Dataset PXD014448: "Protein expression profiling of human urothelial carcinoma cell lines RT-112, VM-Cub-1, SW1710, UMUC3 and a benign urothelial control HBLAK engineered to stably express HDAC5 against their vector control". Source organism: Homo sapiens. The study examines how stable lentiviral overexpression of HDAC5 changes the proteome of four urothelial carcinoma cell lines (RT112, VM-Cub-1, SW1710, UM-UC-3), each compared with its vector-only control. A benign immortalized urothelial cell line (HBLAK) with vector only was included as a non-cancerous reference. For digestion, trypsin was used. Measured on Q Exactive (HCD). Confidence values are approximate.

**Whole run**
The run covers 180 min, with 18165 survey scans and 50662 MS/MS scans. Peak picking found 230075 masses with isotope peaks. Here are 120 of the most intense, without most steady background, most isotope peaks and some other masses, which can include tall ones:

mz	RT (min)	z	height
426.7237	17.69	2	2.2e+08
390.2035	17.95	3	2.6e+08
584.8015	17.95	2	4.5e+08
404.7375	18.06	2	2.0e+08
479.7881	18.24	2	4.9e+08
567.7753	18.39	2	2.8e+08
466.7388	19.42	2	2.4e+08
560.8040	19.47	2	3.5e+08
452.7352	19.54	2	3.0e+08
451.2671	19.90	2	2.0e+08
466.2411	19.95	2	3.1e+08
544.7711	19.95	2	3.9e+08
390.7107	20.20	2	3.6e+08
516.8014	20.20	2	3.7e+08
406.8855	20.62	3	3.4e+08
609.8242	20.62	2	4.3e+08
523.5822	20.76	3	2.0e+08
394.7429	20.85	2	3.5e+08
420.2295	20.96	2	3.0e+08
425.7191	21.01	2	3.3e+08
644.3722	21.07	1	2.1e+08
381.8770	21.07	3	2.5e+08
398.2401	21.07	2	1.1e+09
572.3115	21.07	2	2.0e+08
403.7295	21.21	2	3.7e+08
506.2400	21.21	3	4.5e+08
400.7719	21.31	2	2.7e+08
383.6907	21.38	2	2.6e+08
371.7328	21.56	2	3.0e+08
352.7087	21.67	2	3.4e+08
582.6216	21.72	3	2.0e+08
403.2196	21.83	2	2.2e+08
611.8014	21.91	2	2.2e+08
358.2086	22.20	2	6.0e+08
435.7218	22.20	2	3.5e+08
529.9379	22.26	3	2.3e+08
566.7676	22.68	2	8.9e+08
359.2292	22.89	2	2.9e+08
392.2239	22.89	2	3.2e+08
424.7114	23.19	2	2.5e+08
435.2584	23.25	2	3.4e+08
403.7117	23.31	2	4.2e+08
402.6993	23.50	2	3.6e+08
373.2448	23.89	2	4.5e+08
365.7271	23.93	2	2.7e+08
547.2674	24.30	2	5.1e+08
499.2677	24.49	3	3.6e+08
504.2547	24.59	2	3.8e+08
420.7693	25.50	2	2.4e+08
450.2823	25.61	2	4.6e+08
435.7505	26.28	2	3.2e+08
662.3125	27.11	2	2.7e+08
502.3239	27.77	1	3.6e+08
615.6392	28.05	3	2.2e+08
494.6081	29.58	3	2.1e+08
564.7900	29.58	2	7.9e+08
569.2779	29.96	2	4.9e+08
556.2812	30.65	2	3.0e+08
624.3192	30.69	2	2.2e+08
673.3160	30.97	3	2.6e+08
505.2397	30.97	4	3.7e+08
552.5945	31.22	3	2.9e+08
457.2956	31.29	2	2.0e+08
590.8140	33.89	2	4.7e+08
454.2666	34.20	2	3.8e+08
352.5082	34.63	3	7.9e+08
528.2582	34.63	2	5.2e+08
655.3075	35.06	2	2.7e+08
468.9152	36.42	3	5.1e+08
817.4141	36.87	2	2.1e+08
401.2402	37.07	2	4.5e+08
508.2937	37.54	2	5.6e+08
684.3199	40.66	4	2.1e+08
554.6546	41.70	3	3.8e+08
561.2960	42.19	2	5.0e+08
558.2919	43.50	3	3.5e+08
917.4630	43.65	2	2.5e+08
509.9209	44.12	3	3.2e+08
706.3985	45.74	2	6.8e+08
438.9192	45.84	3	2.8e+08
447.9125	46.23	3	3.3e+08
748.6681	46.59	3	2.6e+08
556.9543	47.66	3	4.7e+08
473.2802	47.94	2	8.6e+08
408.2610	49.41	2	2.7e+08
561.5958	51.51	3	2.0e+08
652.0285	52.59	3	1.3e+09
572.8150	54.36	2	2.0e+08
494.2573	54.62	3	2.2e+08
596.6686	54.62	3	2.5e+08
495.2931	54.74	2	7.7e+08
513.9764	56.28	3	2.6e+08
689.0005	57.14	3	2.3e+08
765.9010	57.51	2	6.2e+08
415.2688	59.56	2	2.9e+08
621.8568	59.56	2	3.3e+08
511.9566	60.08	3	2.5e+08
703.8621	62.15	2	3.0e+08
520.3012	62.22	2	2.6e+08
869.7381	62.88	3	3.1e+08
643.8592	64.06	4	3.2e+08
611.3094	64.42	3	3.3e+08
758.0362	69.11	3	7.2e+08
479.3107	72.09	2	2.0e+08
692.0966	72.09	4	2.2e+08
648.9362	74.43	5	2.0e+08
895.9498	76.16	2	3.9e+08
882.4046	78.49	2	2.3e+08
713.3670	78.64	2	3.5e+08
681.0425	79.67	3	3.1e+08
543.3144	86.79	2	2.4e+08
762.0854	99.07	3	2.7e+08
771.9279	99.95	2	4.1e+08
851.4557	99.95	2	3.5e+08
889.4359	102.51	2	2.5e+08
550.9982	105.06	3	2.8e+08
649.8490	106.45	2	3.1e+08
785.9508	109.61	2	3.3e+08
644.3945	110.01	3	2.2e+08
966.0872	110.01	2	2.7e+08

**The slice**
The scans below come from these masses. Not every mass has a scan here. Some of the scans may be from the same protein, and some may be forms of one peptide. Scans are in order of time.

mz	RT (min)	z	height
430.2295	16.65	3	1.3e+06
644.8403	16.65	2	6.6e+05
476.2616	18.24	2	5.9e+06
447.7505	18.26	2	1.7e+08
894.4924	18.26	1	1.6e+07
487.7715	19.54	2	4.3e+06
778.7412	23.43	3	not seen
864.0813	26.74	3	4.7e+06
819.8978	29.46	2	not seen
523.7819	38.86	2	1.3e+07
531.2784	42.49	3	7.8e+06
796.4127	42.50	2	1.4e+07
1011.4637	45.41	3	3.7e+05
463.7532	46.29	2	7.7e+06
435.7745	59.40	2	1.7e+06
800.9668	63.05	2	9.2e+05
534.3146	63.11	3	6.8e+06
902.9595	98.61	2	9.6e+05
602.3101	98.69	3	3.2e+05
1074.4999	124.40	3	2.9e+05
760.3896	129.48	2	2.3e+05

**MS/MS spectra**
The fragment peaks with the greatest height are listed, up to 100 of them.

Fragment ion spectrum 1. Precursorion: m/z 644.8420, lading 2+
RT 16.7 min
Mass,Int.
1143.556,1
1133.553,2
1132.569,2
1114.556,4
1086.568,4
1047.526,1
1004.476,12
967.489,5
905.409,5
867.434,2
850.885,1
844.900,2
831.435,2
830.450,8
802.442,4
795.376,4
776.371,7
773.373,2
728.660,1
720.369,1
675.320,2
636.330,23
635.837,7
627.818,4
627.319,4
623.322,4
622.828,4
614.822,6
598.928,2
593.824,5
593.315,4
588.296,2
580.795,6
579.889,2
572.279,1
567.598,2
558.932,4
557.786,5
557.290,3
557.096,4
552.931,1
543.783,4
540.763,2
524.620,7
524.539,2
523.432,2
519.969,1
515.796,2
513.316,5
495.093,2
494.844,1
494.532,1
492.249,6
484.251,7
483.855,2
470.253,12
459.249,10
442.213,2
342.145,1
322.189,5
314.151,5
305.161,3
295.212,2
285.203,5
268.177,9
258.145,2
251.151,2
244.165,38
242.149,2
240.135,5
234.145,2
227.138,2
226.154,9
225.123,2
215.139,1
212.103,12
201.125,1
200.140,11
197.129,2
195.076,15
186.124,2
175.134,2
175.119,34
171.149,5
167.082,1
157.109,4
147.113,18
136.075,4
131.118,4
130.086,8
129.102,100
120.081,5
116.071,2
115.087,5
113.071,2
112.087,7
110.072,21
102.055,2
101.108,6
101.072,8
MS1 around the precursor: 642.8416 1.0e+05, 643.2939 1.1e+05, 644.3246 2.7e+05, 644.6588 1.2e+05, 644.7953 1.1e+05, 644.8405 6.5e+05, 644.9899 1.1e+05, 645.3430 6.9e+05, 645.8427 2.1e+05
Putative peptide: KRVETSEHFR
Conf.: confident, 99%
Fragment matches:
- 101.11: a1
- 102.06: imm E
- 110.07: imm H
- 112.09: imm R-NH3
- 120.08: imm F
- 157.11: y1-H2O
- 175.12: y1
- 268.18: b2-NH3
- 285.20: b2
- 305.16: y2-NH3
- 322.19: y2
- 442.21: y3-NH3
- 459.25: y3
- 484.25: b8²⁺
- 513.32: b4
- 557.79: b9²⁺
- 572.28: y9-NH3²⁺
- 580.80: y9²⁺
- 588.30: y4
- 635.84: precursor-H2O²⁺
- 636.33: precursor-NH3²⁺
- 675.32: y5
- 776.37: y6
- 802.44: a7
- 830.45: b7
- 905.41: y7
- 967.49: b8
- 1004.48: y8
- 1086.57: a9
- 1114.56: b9
- 1143.56: y9-NH3

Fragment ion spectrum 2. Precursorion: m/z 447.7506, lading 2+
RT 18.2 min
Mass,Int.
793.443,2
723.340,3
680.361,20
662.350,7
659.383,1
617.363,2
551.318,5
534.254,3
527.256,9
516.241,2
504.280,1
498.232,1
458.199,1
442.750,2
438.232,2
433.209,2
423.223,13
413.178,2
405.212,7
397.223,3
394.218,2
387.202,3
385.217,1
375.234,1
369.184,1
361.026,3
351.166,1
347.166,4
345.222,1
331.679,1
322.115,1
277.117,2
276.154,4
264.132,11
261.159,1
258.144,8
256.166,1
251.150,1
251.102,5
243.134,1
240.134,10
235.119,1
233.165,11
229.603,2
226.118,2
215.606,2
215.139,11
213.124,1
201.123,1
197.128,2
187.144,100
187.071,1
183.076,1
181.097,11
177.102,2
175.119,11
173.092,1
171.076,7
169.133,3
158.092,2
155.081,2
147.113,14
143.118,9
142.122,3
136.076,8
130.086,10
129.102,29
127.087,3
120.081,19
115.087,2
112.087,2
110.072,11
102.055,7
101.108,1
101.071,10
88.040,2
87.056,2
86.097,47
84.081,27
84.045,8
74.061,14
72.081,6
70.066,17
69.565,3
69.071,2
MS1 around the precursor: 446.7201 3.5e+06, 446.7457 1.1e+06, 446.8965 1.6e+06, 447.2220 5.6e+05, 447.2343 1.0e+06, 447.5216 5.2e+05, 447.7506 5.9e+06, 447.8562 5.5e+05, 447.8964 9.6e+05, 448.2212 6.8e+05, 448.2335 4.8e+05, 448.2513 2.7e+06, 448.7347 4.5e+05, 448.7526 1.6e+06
Putative peptide: TIEKFEK
Conf.: confident, 99%
Fragment matches:
- 74.06: a1
- 84.05: imm E-H2O
- 84.08: imm K-NH3
- 86.10: imm L/I
- 101.11: imm K
- 102.06: imm E
- 120.08: imm F
- 129.10: y1-H2O
- 130.09: y1-NH3
- 147.11: y1
- 187.14: a2
- 197.13: b2-H2O
- 215.14: b2
- 243.13: int(IE)
- 258.14: y2-H2O
- 276.15: y2
- 277.12: int(FE)
- 331.68: y5-H2O²⁺
- 397.22: y6²⁺
- 405.21: y3-H2O
- 423.22: y3
- 534.25: int(EKFE)
- 551.32: y4
- 662.35: y5-H2O
- 680.36: y5
- 793.44: y6

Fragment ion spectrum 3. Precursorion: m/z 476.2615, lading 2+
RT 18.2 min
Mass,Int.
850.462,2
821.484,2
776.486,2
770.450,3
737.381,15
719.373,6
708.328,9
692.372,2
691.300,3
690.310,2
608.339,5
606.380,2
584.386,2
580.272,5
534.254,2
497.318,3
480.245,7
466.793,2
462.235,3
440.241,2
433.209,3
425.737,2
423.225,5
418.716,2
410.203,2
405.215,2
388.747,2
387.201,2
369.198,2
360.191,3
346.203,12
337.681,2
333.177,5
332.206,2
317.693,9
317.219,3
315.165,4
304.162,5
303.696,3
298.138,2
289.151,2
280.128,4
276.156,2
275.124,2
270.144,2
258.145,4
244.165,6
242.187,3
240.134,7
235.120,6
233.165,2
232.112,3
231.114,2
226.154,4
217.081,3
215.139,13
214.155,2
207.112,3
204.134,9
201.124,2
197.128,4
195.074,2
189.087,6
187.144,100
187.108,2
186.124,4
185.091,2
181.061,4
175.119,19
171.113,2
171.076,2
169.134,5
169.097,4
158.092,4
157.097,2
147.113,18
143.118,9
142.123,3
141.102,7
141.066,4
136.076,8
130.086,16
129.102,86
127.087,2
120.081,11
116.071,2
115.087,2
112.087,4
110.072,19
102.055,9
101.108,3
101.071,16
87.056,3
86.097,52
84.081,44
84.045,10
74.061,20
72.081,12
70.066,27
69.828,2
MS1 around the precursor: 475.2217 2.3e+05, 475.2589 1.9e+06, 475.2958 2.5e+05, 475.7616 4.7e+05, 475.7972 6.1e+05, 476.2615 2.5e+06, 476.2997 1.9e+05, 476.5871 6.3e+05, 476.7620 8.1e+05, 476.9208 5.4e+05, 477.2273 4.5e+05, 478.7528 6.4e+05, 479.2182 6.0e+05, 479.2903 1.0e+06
Putative peptide: TIEKFE[+57.0215]K
Conf.: tentative, 45%
Close rivals: TIEK[+57.0215]FEK, doubtful, 25%
The site of the modification is ambiguous.
Fragment matches, assuming the first:
- 74.06: a1
- 84.05: imm E-H2O
- 84.08: imm K-NH3
- 86.10: imm L/I
- 101.11: imm K
- 102.06: imm E
- 120.08: imm F
- 129.10: y1-H2O
- 130.09: y1-NH3
- 147.11: y1
- 187.14: a2
- 197.13: b2-H2O
- 215.14: b2
- 315.17: y2-H2O
- 333.18: y2
- 360.19: y5-H2O²⁺
- 369.20: y5²⁺
- 387.20: int(EKF-H2O)
- 405.22: int(EKF)
- 425.74: y6²⁺
- 462.24: y3-H2O
- 480.25: y3
- 608.34: y4
- 719.37: y5-H2O
- 737.38: y5
- 850.46: y6

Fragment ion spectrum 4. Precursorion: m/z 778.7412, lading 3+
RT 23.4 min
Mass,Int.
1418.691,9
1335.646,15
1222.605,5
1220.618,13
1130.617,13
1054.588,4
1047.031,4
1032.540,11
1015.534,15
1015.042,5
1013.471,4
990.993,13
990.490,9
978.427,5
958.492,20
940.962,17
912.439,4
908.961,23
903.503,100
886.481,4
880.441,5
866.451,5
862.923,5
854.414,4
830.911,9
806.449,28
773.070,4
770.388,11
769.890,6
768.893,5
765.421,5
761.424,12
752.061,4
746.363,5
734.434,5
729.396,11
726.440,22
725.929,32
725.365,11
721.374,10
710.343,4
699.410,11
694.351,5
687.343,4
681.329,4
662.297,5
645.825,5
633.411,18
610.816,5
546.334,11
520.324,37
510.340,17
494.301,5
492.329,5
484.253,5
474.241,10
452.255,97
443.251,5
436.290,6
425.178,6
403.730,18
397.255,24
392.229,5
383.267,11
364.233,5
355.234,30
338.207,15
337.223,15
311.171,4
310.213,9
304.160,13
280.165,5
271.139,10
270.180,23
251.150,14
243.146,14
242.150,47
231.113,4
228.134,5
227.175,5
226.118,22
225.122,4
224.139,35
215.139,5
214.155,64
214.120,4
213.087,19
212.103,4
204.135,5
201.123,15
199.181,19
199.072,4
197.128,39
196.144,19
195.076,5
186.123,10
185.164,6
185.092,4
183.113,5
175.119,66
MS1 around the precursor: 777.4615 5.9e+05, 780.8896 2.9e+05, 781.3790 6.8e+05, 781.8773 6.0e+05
Putative peptide: QLIVGVNKM[+15.9949]DSTEPPYSQK[+28.0313]R
Conf.: fairly confident, 85%
Fragment matches:
- 175.12: y1
- 186.12: int(VN-CO)
- 199.18: int(LI-CO)
- 214.12: int(VN)
- 214.16: a2
- 224.14: b2-H2O
- 225.12: b2-NH3
- 227.18: int(LI)
- 242.15: b2
- 243.15: int(NK)
- 270.18: int(IVG)
- 271.14: int(GVN)
- 337.22: b3-H2O
- 338.21: b3-NH3
- 355.23: b3
- 383.27: int(LIVG)
- 403.73: y6²⁺
- 436.29: b4-H2O
- 443.25: y7-H2O²⁺
- 452.26: y7²⁺
- 494.30: b5-NH3
- 546.33: y4
- 610.82: y10²⁺
- 729.40: int(PPYSQK[+28.0313])
- 773.07: precursor-NH3³⁺
- 806.45: y6
- 830.91: y14-CH4SO²⁺
- 854.41: y14-NH3²⁺
- 862.92: y14²⁺
- 886.48: y7-NH3
- 903.50: y7
- 908.96: y16-CH4SO²⁺
- 912.44: y15²⁺
- 940.96: y16²⁺
- 958.49: y17-CH4SO²⁺
- 990.49: y17²⁺
- 990.99: y17²⁺ 13C
- 1015.04: y18-CH4SO²⁺
- 1015.53: y8-NH3
- 1032.54: y8
- 1047.03: y18²⁺
- 1220.62: y10
- 1335.65: y11
- 1418.69: y12-CH4SO

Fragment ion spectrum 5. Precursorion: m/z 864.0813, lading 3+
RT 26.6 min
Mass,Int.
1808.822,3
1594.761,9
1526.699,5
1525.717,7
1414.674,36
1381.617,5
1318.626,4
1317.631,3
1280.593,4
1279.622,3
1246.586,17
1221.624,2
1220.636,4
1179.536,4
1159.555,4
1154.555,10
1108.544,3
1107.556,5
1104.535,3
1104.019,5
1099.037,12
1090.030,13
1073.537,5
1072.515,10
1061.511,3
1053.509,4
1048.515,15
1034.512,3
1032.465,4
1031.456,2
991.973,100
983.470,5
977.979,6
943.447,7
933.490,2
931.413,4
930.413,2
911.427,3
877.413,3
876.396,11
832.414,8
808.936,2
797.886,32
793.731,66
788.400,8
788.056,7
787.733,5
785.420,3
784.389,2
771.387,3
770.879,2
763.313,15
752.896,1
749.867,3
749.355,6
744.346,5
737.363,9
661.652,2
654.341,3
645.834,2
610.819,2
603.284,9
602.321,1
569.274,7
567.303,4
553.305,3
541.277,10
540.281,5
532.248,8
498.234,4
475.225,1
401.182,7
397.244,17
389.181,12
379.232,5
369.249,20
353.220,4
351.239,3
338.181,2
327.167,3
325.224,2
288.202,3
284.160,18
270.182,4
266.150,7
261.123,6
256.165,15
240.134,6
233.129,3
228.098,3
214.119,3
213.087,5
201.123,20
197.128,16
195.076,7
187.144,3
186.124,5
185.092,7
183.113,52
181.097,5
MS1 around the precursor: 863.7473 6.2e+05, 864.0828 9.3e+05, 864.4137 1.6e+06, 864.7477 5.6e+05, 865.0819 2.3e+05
Putative peptide: not identified

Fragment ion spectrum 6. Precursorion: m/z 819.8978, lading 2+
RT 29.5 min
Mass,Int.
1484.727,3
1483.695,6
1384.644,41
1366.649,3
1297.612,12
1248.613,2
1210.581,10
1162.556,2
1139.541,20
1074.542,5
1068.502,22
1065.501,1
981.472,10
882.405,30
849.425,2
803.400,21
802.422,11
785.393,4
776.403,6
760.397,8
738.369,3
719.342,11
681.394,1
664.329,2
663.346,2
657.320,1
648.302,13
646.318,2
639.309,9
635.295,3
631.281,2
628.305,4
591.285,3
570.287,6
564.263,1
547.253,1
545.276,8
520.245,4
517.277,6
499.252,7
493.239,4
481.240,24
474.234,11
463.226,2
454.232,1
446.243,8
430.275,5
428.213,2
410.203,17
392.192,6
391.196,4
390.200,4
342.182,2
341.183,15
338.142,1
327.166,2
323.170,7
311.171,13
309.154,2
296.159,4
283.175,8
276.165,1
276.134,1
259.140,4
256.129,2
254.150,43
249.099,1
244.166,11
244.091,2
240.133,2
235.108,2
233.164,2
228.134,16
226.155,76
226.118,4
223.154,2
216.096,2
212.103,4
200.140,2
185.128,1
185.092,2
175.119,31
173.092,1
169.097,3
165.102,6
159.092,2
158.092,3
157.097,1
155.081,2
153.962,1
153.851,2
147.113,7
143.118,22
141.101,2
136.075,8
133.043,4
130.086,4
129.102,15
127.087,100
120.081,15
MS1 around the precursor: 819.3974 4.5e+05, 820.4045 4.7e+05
Putative peptide: [+57.0215]-IGYSSPQTLADQSSK
Conf.: tentative, 40%
Fragment matches:
- 129.10: y1-H2O
- 130.09: y1-NH3
- 136.08: imm Y
- 143.12: a1
- 147.11: y1
- 200.14: a2
- 228.13: b2
- 391.20: b3
- 547.25: b5-H2O
- 564.26: y5
- 635.30: y6
- 849.43: y8
- 1074.54: y10
- 1248.61: y12

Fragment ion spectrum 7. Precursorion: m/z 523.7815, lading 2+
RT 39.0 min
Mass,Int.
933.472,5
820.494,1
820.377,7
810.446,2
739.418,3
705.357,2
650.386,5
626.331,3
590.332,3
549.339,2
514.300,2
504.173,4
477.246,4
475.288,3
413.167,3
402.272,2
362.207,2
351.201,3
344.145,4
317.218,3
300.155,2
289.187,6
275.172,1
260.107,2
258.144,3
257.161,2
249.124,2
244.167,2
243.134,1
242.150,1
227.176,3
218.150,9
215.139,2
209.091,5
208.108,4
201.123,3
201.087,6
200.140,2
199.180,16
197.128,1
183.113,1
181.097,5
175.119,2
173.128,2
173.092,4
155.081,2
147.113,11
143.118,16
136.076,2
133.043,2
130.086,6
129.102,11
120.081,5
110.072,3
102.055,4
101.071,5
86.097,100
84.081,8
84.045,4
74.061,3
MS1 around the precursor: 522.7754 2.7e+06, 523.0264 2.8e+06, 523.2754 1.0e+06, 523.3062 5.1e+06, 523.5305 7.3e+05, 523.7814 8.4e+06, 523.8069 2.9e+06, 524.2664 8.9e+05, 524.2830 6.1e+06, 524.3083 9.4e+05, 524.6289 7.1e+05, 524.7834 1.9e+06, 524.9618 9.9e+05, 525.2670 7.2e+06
Putative peptide: ILDDIC[+57.0215]VAK
Conf.: confident, 99%
Fragment matches:
- 84.08: imm K-NH3
- 86.10: imm L/I
- 129.10: y1-H2O
- 130.09: y1-NH3
- 133.04: imm C(cam)
- 147.11: y1
- 199.18: a2
- 200.14: y2-H2O
- 201.12: y2-NH3
- 218.15: y2
- 227.18: b2
- 260.11: int(C[+57.0215]V)
- 317.22: y3
- 344.15: int(LDD)
- 477.25: y4
- 504.17: int(DDIC[+57.0215])
- 590.33: y5
- 705.36: y6
- 820.38: y7
- 933.47: y8

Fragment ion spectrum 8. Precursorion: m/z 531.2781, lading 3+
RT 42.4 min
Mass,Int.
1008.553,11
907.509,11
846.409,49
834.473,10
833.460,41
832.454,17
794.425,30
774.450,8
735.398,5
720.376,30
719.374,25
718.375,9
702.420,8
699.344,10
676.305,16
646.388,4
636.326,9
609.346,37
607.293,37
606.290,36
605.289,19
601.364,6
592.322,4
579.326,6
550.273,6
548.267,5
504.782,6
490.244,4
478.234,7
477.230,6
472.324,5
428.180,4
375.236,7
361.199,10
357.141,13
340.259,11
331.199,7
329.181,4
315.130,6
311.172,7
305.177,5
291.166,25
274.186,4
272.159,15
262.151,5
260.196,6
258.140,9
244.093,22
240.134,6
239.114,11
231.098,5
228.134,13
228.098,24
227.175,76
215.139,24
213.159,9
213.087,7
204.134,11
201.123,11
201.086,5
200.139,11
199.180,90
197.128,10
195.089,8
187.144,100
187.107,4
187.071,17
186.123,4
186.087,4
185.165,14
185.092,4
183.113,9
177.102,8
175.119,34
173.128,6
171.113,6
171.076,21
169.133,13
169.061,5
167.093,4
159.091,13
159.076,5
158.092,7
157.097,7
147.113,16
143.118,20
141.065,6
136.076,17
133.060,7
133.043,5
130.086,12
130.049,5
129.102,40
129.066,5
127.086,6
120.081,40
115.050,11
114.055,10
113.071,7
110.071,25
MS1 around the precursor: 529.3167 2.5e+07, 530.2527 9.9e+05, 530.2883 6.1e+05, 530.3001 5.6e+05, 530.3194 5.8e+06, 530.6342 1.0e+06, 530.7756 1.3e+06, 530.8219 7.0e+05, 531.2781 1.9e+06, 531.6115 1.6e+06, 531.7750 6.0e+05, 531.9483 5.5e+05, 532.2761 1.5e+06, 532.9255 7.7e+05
Putative peptide: [+42.0106]-AGGEAGVTLGQPHLSR
Conf.: confident, 99%
Fragment matches:
- 110.07: imm H
- 114.06: b1
- 158.09: y1-NH3
- 171.08: b2
- 175.12: y1
- 228.10: b3
- 262.15: y2
- 305.18: y5²⁺
- 357.14: b4
- 375.24: y3
- 428.18: b5
- 504.78: y9²⁺
- 592.32: y5-NH3
- 609.35: y5
- 720.38: y6-NH3
- 794.43: y7
- 907.51: y8
- 1008.55: y9

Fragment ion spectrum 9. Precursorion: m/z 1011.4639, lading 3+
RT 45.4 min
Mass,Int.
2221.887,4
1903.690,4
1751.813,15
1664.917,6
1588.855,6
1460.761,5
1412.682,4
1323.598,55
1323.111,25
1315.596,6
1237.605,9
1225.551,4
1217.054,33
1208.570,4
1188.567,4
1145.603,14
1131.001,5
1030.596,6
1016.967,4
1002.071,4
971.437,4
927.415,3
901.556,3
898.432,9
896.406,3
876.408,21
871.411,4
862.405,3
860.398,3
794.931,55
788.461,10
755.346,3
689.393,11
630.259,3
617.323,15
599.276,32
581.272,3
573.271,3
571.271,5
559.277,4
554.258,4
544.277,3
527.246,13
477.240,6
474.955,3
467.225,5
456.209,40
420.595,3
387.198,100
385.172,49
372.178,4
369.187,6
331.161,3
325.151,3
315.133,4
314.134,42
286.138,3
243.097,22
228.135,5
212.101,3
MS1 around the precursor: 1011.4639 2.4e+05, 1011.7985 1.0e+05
Putative peptide: no confident match

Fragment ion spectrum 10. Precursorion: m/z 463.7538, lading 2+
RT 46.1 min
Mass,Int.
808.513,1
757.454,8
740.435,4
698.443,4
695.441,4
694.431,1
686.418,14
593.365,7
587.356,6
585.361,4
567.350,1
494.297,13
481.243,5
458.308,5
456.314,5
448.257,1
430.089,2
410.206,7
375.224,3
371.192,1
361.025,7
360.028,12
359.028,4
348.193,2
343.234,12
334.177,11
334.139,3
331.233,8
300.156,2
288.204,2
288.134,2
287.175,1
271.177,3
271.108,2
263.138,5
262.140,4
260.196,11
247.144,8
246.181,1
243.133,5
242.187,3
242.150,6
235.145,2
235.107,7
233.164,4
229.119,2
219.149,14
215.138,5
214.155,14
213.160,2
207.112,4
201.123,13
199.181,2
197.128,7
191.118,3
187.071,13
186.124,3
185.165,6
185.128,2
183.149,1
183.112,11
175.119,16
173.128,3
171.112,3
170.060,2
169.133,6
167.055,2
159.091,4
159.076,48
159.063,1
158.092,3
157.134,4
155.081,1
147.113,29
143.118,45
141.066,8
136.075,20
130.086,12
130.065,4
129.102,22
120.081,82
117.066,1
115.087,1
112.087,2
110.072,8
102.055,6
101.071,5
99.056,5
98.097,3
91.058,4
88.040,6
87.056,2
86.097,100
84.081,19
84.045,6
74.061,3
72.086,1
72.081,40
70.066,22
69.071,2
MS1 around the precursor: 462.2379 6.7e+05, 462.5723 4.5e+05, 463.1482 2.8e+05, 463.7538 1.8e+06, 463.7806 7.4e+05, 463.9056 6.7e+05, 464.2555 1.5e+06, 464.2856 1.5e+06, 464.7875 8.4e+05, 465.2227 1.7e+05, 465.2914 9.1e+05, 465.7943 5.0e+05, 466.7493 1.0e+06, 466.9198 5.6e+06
Putative peptide: DAFVYAIK
Conf.: confident, 99%
Fragment matches:
- 72.08: imm V
- 84.08: imm K-NH3
- 86.10: imm L/I
- 88.04: a1
- 120.08: imm F
- 129.10: y1-H2O
- 130.09: y1-NH3
- 136.08: imm Y
- 147.11: y1
- 157.13: int(AI-CO)
- 159.08: a2
- 185.13: int(AI)
- 187.07: b2
- 207.11: int(YA-CO)
- 219.15: int(FV-CO)
- 235.11: int(YA)
- 235.15: int(VY-CO)
- 242.19: y2-H2O
- 247.14: int(FV)
- 260.20: y2
- 263.14: int(VY)
- 331.23: y3
- 334.14: b3
- 334.18: int(VYA)
- 348.19: int(YAI)
- 410.21: int(FVY)
- 481.24: int(AFVY)
- 494.30: y4
- 593.37: y5
- 740.44: y6

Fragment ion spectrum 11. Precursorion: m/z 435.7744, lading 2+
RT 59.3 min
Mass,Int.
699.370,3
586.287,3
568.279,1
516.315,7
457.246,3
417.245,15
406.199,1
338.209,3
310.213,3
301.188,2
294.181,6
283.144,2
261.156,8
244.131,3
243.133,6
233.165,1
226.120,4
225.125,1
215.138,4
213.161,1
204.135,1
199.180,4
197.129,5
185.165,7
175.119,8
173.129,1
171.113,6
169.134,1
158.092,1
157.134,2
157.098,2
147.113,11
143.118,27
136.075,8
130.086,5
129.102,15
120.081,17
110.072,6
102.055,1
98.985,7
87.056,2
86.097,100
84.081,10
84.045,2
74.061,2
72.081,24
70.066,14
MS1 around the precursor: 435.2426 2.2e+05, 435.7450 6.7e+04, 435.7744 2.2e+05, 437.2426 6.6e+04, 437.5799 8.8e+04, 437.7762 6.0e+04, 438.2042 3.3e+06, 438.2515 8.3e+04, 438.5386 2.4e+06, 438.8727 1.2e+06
Putative peptide: QLIVGVNK
Conf.: leaning, 65%
Close rivals: QILVGVNK, doubtful, 30%
The I/L forms fit the peaks equally well.
Fragment matches, assuming the first:
- 72.08: imm V
- 84.05: imm Q-NH3
- 84.08: imm K-NH3
- 86.10: imm L/I
- 87.06: imm N
- 129.10: y1-H2O
- 130.09: y1-NH3
- 147.11: y1
- 157.10: int(VG)
- 185.17: int(IV-CO)
- 213.16: int(IV)
- 225.13: b2-NH3
- 244.13: y2-NH3
- 261.16: y2
- 338.21: b3-NH3
- 417.25: y4
- 516.32: y5

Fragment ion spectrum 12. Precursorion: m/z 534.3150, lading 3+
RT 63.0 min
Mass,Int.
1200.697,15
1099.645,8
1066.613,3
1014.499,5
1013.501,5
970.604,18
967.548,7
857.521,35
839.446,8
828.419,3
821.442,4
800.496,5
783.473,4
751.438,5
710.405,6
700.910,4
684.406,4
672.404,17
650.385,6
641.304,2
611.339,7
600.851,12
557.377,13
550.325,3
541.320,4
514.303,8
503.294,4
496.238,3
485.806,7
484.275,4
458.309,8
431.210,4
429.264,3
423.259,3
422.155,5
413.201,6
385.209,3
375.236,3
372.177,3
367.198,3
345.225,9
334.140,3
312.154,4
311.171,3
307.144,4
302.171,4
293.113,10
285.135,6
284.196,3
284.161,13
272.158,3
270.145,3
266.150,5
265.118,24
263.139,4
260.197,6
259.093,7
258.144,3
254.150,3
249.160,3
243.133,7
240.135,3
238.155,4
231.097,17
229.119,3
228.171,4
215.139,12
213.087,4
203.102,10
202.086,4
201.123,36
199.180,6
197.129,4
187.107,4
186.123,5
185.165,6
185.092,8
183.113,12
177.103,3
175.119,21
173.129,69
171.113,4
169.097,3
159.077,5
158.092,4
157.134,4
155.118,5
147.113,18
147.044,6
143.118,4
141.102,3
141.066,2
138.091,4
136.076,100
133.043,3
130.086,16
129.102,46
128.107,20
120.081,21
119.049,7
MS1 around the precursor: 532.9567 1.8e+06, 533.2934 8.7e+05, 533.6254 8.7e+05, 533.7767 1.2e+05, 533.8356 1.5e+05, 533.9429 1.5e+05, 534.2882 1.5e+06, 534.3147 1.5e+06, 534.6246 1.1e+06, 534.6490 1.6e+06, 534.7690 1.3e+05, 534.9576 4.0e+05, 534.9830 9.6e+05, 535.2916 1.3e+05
Putative peptide: VTTVTEIGKDVIGLR
Conf.: confident, 99%
Fragment matches:
- 158.09: y1-NH3
- 173.13: a2
- 175.12: y1
- 183.11: b2-H2O
- 201.12: b2
- 284.16: b3-H2O
- 284.20: int(IGL)
- 302.17: b3
- 345.23: y3
- 385.21: int(DVIG)
- 429.26: y8²⁺
- 458.31: y4
- 484.28: b5-H2O
- 485.81: y9²⁺
- 541.32: y10-H2O²⁺
- 550.33: y10²⁺
- 557.38: y5
- 600.85: y11²⁺
- 650.39: y12²⁺
- 672.40: y6
- 700.91: y13²⁺
- 751.44: y14²⁺
- 783.47: y7-NH3
- 800.50: y7
- 857.52: y8
- 970.60: y9
- 1099.65: y10
- 1200.70: y11

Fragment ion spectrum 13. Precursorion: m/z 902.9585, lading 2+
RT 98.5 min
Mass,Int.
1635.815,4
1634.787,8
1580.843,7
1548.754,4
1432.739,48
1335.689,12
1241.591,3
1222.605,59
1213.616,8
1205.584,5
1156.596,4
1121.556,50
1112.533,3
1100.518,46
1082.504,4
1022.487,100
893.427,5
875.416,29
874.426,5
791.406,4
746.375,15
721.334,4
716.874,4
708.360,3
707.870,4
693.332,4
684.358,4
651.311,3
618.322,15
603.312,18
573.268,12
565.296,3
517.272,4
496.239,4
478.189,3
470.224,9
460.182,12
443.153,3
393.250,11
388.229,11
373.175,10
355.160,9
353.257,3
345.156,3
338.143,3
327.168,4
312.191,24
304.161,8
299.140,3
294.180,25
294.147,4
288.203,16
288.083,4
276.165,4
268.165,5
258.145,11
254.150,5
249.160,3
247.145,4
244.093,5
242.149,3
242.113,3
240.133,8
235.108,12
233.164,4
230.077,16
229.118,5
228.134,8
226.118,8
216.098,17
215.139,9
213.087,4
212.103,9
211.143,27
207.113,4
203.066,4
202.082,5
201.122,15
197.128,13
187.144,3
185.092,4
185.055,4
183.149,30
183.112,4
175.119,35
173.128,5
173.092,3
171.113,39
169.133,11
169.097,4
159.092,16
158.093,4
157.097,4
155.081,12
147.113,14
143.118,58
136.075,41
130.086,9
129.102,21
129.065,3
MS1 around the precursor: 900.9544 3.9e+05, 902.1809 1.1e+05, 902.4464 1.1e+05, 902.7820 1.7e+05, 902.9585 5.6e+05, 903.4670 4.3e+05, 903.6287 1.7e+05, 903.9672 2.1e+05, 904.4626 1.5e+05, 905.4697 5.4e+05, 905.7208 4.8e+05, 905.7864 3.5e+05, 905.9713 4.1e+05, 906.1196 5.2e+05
Putative peptide: GISDPLTVFEQTEAAAR
Conf.: confident, 99%
Fragment matches:
- 143.12: a2
- 158.09: y1-NH3
- 171.11: b2
- 173.13: int(IS-CO)
- 175.12: y1
- 183.11: int(IS-H2O)
- 183.15: int(PL-CO)
- 185.06: int(SD-H2O)
- 185.09: int(DP-CO)
- 187.14: int(LT-CO)
- 197.13: int(LT-H2O)
- 201.12: int(IS)
- 203.07: int(SD)
- 211.14: int(PL)
- 213.09: int(DP)
- 215.14: int(LT)
- 240.13: b3-H2O
- 247.15: int(VF)
- 258.15: b3
- 294.18: int(PLT-H2O)
- 312.19: int(PLT)
- 355.16: b4-H2O
- 373.18: b4
- 388.23: y4
- 470.22: b5
- 517.27: y5
- 565.30: b6-H2O
- 618.32: y6
- 684.36: b7
- 707.87: y13-H2O²⁺
- 708.36: y13-NH3²⁺
- 716.87: y13²⁺
- 746.38: y7
- 875.42: y8
- 1022.49: y9
- 1121.56: y10
- 1205.58: y11-NH3
- 1222.61: y11
- 1335.69: y12
- 1432.74: y13
- 1634.79: y15

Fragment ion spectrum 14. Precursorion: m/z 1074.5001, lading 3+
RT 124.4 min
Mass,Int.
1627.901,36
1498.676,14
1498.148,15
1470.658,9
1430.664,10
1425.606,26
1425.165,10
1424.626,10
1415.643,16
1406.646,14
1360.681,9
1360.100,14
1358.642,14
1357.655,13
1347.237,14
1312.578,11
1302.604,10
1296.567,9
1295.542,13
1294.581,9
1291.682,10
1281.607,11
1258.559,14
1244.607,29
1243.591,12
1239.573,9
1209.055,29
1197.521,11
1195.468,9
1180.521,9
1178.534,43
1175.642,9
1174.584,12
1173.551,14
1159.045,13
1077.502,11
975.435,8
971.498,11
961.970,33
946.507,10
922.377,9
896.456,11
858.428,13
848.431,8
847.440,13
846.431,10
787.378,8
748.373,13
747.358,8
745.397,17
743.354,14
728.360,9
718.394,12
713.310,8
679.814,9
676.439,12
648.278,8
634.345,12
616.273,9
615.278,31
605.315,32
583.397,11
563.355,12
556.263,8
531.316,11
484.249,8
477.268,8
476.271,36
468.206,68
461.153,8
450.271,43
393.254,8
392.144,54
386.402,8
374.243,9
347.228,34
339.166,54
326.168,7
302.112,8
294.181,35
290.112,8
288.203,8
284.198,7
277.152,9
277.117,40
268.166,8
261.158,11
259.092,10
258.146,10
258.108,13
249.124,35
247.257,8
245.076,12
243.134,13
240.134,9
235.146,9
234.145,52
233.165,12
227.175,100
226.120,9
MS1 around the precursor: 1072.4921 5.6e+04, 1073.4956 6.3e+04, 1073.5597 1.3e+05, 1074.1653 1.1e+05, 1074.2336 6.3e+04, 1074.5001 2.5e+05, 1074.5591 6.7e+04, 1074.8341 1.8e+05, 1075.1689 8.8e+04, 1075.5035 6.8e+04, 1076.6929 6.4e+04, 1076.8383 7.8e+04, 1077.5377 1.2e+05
Putative peptide: LLFEDWTYDDFRNVLDSEDEIEELSK with an M+1 precursor
Conf.: doubtful, 20%
Close rivals: LLFEDWTYDDFRN[+0.9840]VLDSEDEIEELSK, doubtful, 10%
The 1 Da shift has two readings: isotope or deamidation.
Fragment matches, assuming the first:
- 227.18: b2
- 234.15: y2
- 347.23: y3
- 374.24: b3
- 392.14: int(FED)
- 461.15: int(SEDE)
- 476.27: y4
- 605.32: y5
- 718.39: y6
- 847.44: y7
- 961.97: y16²⁺
- 1178.53: y10
- 1209.06: y20²⁺
- 1406.65: y12

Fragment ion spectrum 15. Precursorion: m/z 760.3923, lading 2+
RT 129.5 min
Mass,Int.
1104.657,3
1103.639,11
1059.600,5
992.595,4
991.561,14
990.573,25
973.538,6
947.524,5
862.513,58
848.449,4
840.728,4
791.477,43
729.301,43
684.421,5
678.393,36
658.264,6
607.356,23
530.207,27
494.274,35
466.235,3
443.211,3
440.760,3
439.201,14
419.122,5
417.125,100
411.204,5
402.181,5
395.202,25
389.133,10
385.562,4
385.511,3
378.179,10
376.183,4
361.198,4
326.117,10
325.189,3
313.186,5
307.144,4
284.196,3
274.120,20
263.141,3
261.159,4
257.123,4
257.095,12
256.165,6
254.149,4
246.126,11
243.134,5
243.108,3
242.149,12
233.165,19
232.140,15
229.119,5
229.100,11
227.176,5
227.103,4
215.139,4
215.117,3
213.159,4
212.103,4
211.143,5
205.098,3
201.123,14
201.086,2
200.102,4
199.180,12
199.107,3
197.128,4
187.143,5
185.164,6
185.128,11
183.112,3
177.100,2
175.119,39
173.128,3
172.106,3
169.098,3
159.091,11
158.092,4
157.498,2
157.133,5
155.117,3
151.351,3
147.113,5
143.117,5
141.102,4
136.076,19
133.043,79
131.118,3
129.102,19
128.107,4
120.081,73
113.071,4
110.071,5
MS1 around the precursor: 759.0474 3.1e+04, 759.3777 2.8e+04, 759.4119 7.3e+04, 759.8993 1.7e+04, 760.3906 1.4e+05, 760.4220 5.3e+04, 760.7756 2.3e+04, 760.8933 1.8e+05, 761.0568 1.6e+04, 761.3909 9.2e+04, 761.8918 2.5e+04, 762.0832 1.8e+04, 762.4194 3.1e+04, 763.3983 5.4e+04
Putative peptide: not identified

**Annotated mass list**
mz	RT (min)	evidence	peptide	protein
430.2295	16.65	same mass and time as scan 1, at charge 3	KRVETSEHFR	TMPO
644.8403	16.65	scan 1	KRVETSEHFR	TMPO
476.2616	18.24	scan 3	TIEKFE[+57.0215]K (only a guess)	EEF1A1 (or a close relative), if the peptide is right
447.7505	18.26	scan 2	TIEKFEK	EEF1A1 (or a close relative)
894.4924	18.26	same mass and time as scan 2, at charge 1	TIEKFEK	EEF1A1 (or a close relative)
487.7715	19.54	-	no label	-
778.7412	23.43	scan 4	QLIVGVNKM[+15.9949]DSTEPPYSQK[+28.0313]R	EEF1A1 (or a close relative)
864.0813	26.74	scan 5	no label	-
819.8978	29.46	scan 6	[+57.0215]-IGYSSPQTLADQSSK (only a guess)	ACSL3, if the peptide is right
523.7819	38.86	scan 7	ILDDIC[+57.0215]VAK	KARS1
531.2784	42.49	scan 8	[+42.0106]-AGGEAGVTLGQPHLSR	EIF2S3 (or a close relative)
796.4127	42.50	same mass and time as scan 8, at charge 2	[+42.0106]-AGGEAGVTLGQPHLSR	EIF2S3 (or a close relative)
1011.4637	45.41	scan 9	no label	-
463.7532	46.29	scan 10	DAFVYAIK	TM9SF3
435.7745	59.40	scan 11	QLIVGVNK (I or L uncertain)	EEF1A1 (or a close relative)
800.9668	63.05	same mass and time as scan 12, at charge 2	VTTVTEIGKDVIGLR	COPA
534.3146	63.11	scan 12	VTTVTEIGKDVIGLR	COPA
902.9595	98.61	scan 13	GISDPLTVFEQTEAAAR	AGPS
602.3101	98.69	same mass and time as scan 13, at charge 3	GISDPLTVFEQTEAAAR	AGPS
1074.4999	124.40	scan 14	LLFEDWTYDDFRNVLDSEDEIEELSK with an M+1 precursor (only a guess)	CHID1, if the peptide is right
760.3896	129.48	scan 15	no label	-

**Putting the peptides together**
- Scans 2, 4 and 11: 3 peptides of Elongation factor 1-alpha 1 (EEF1A1, P68104). These scans cover residues 38-44 and 147-166 of its 462 residues. Each could also come from a close relative. Scan 3 may belong here too.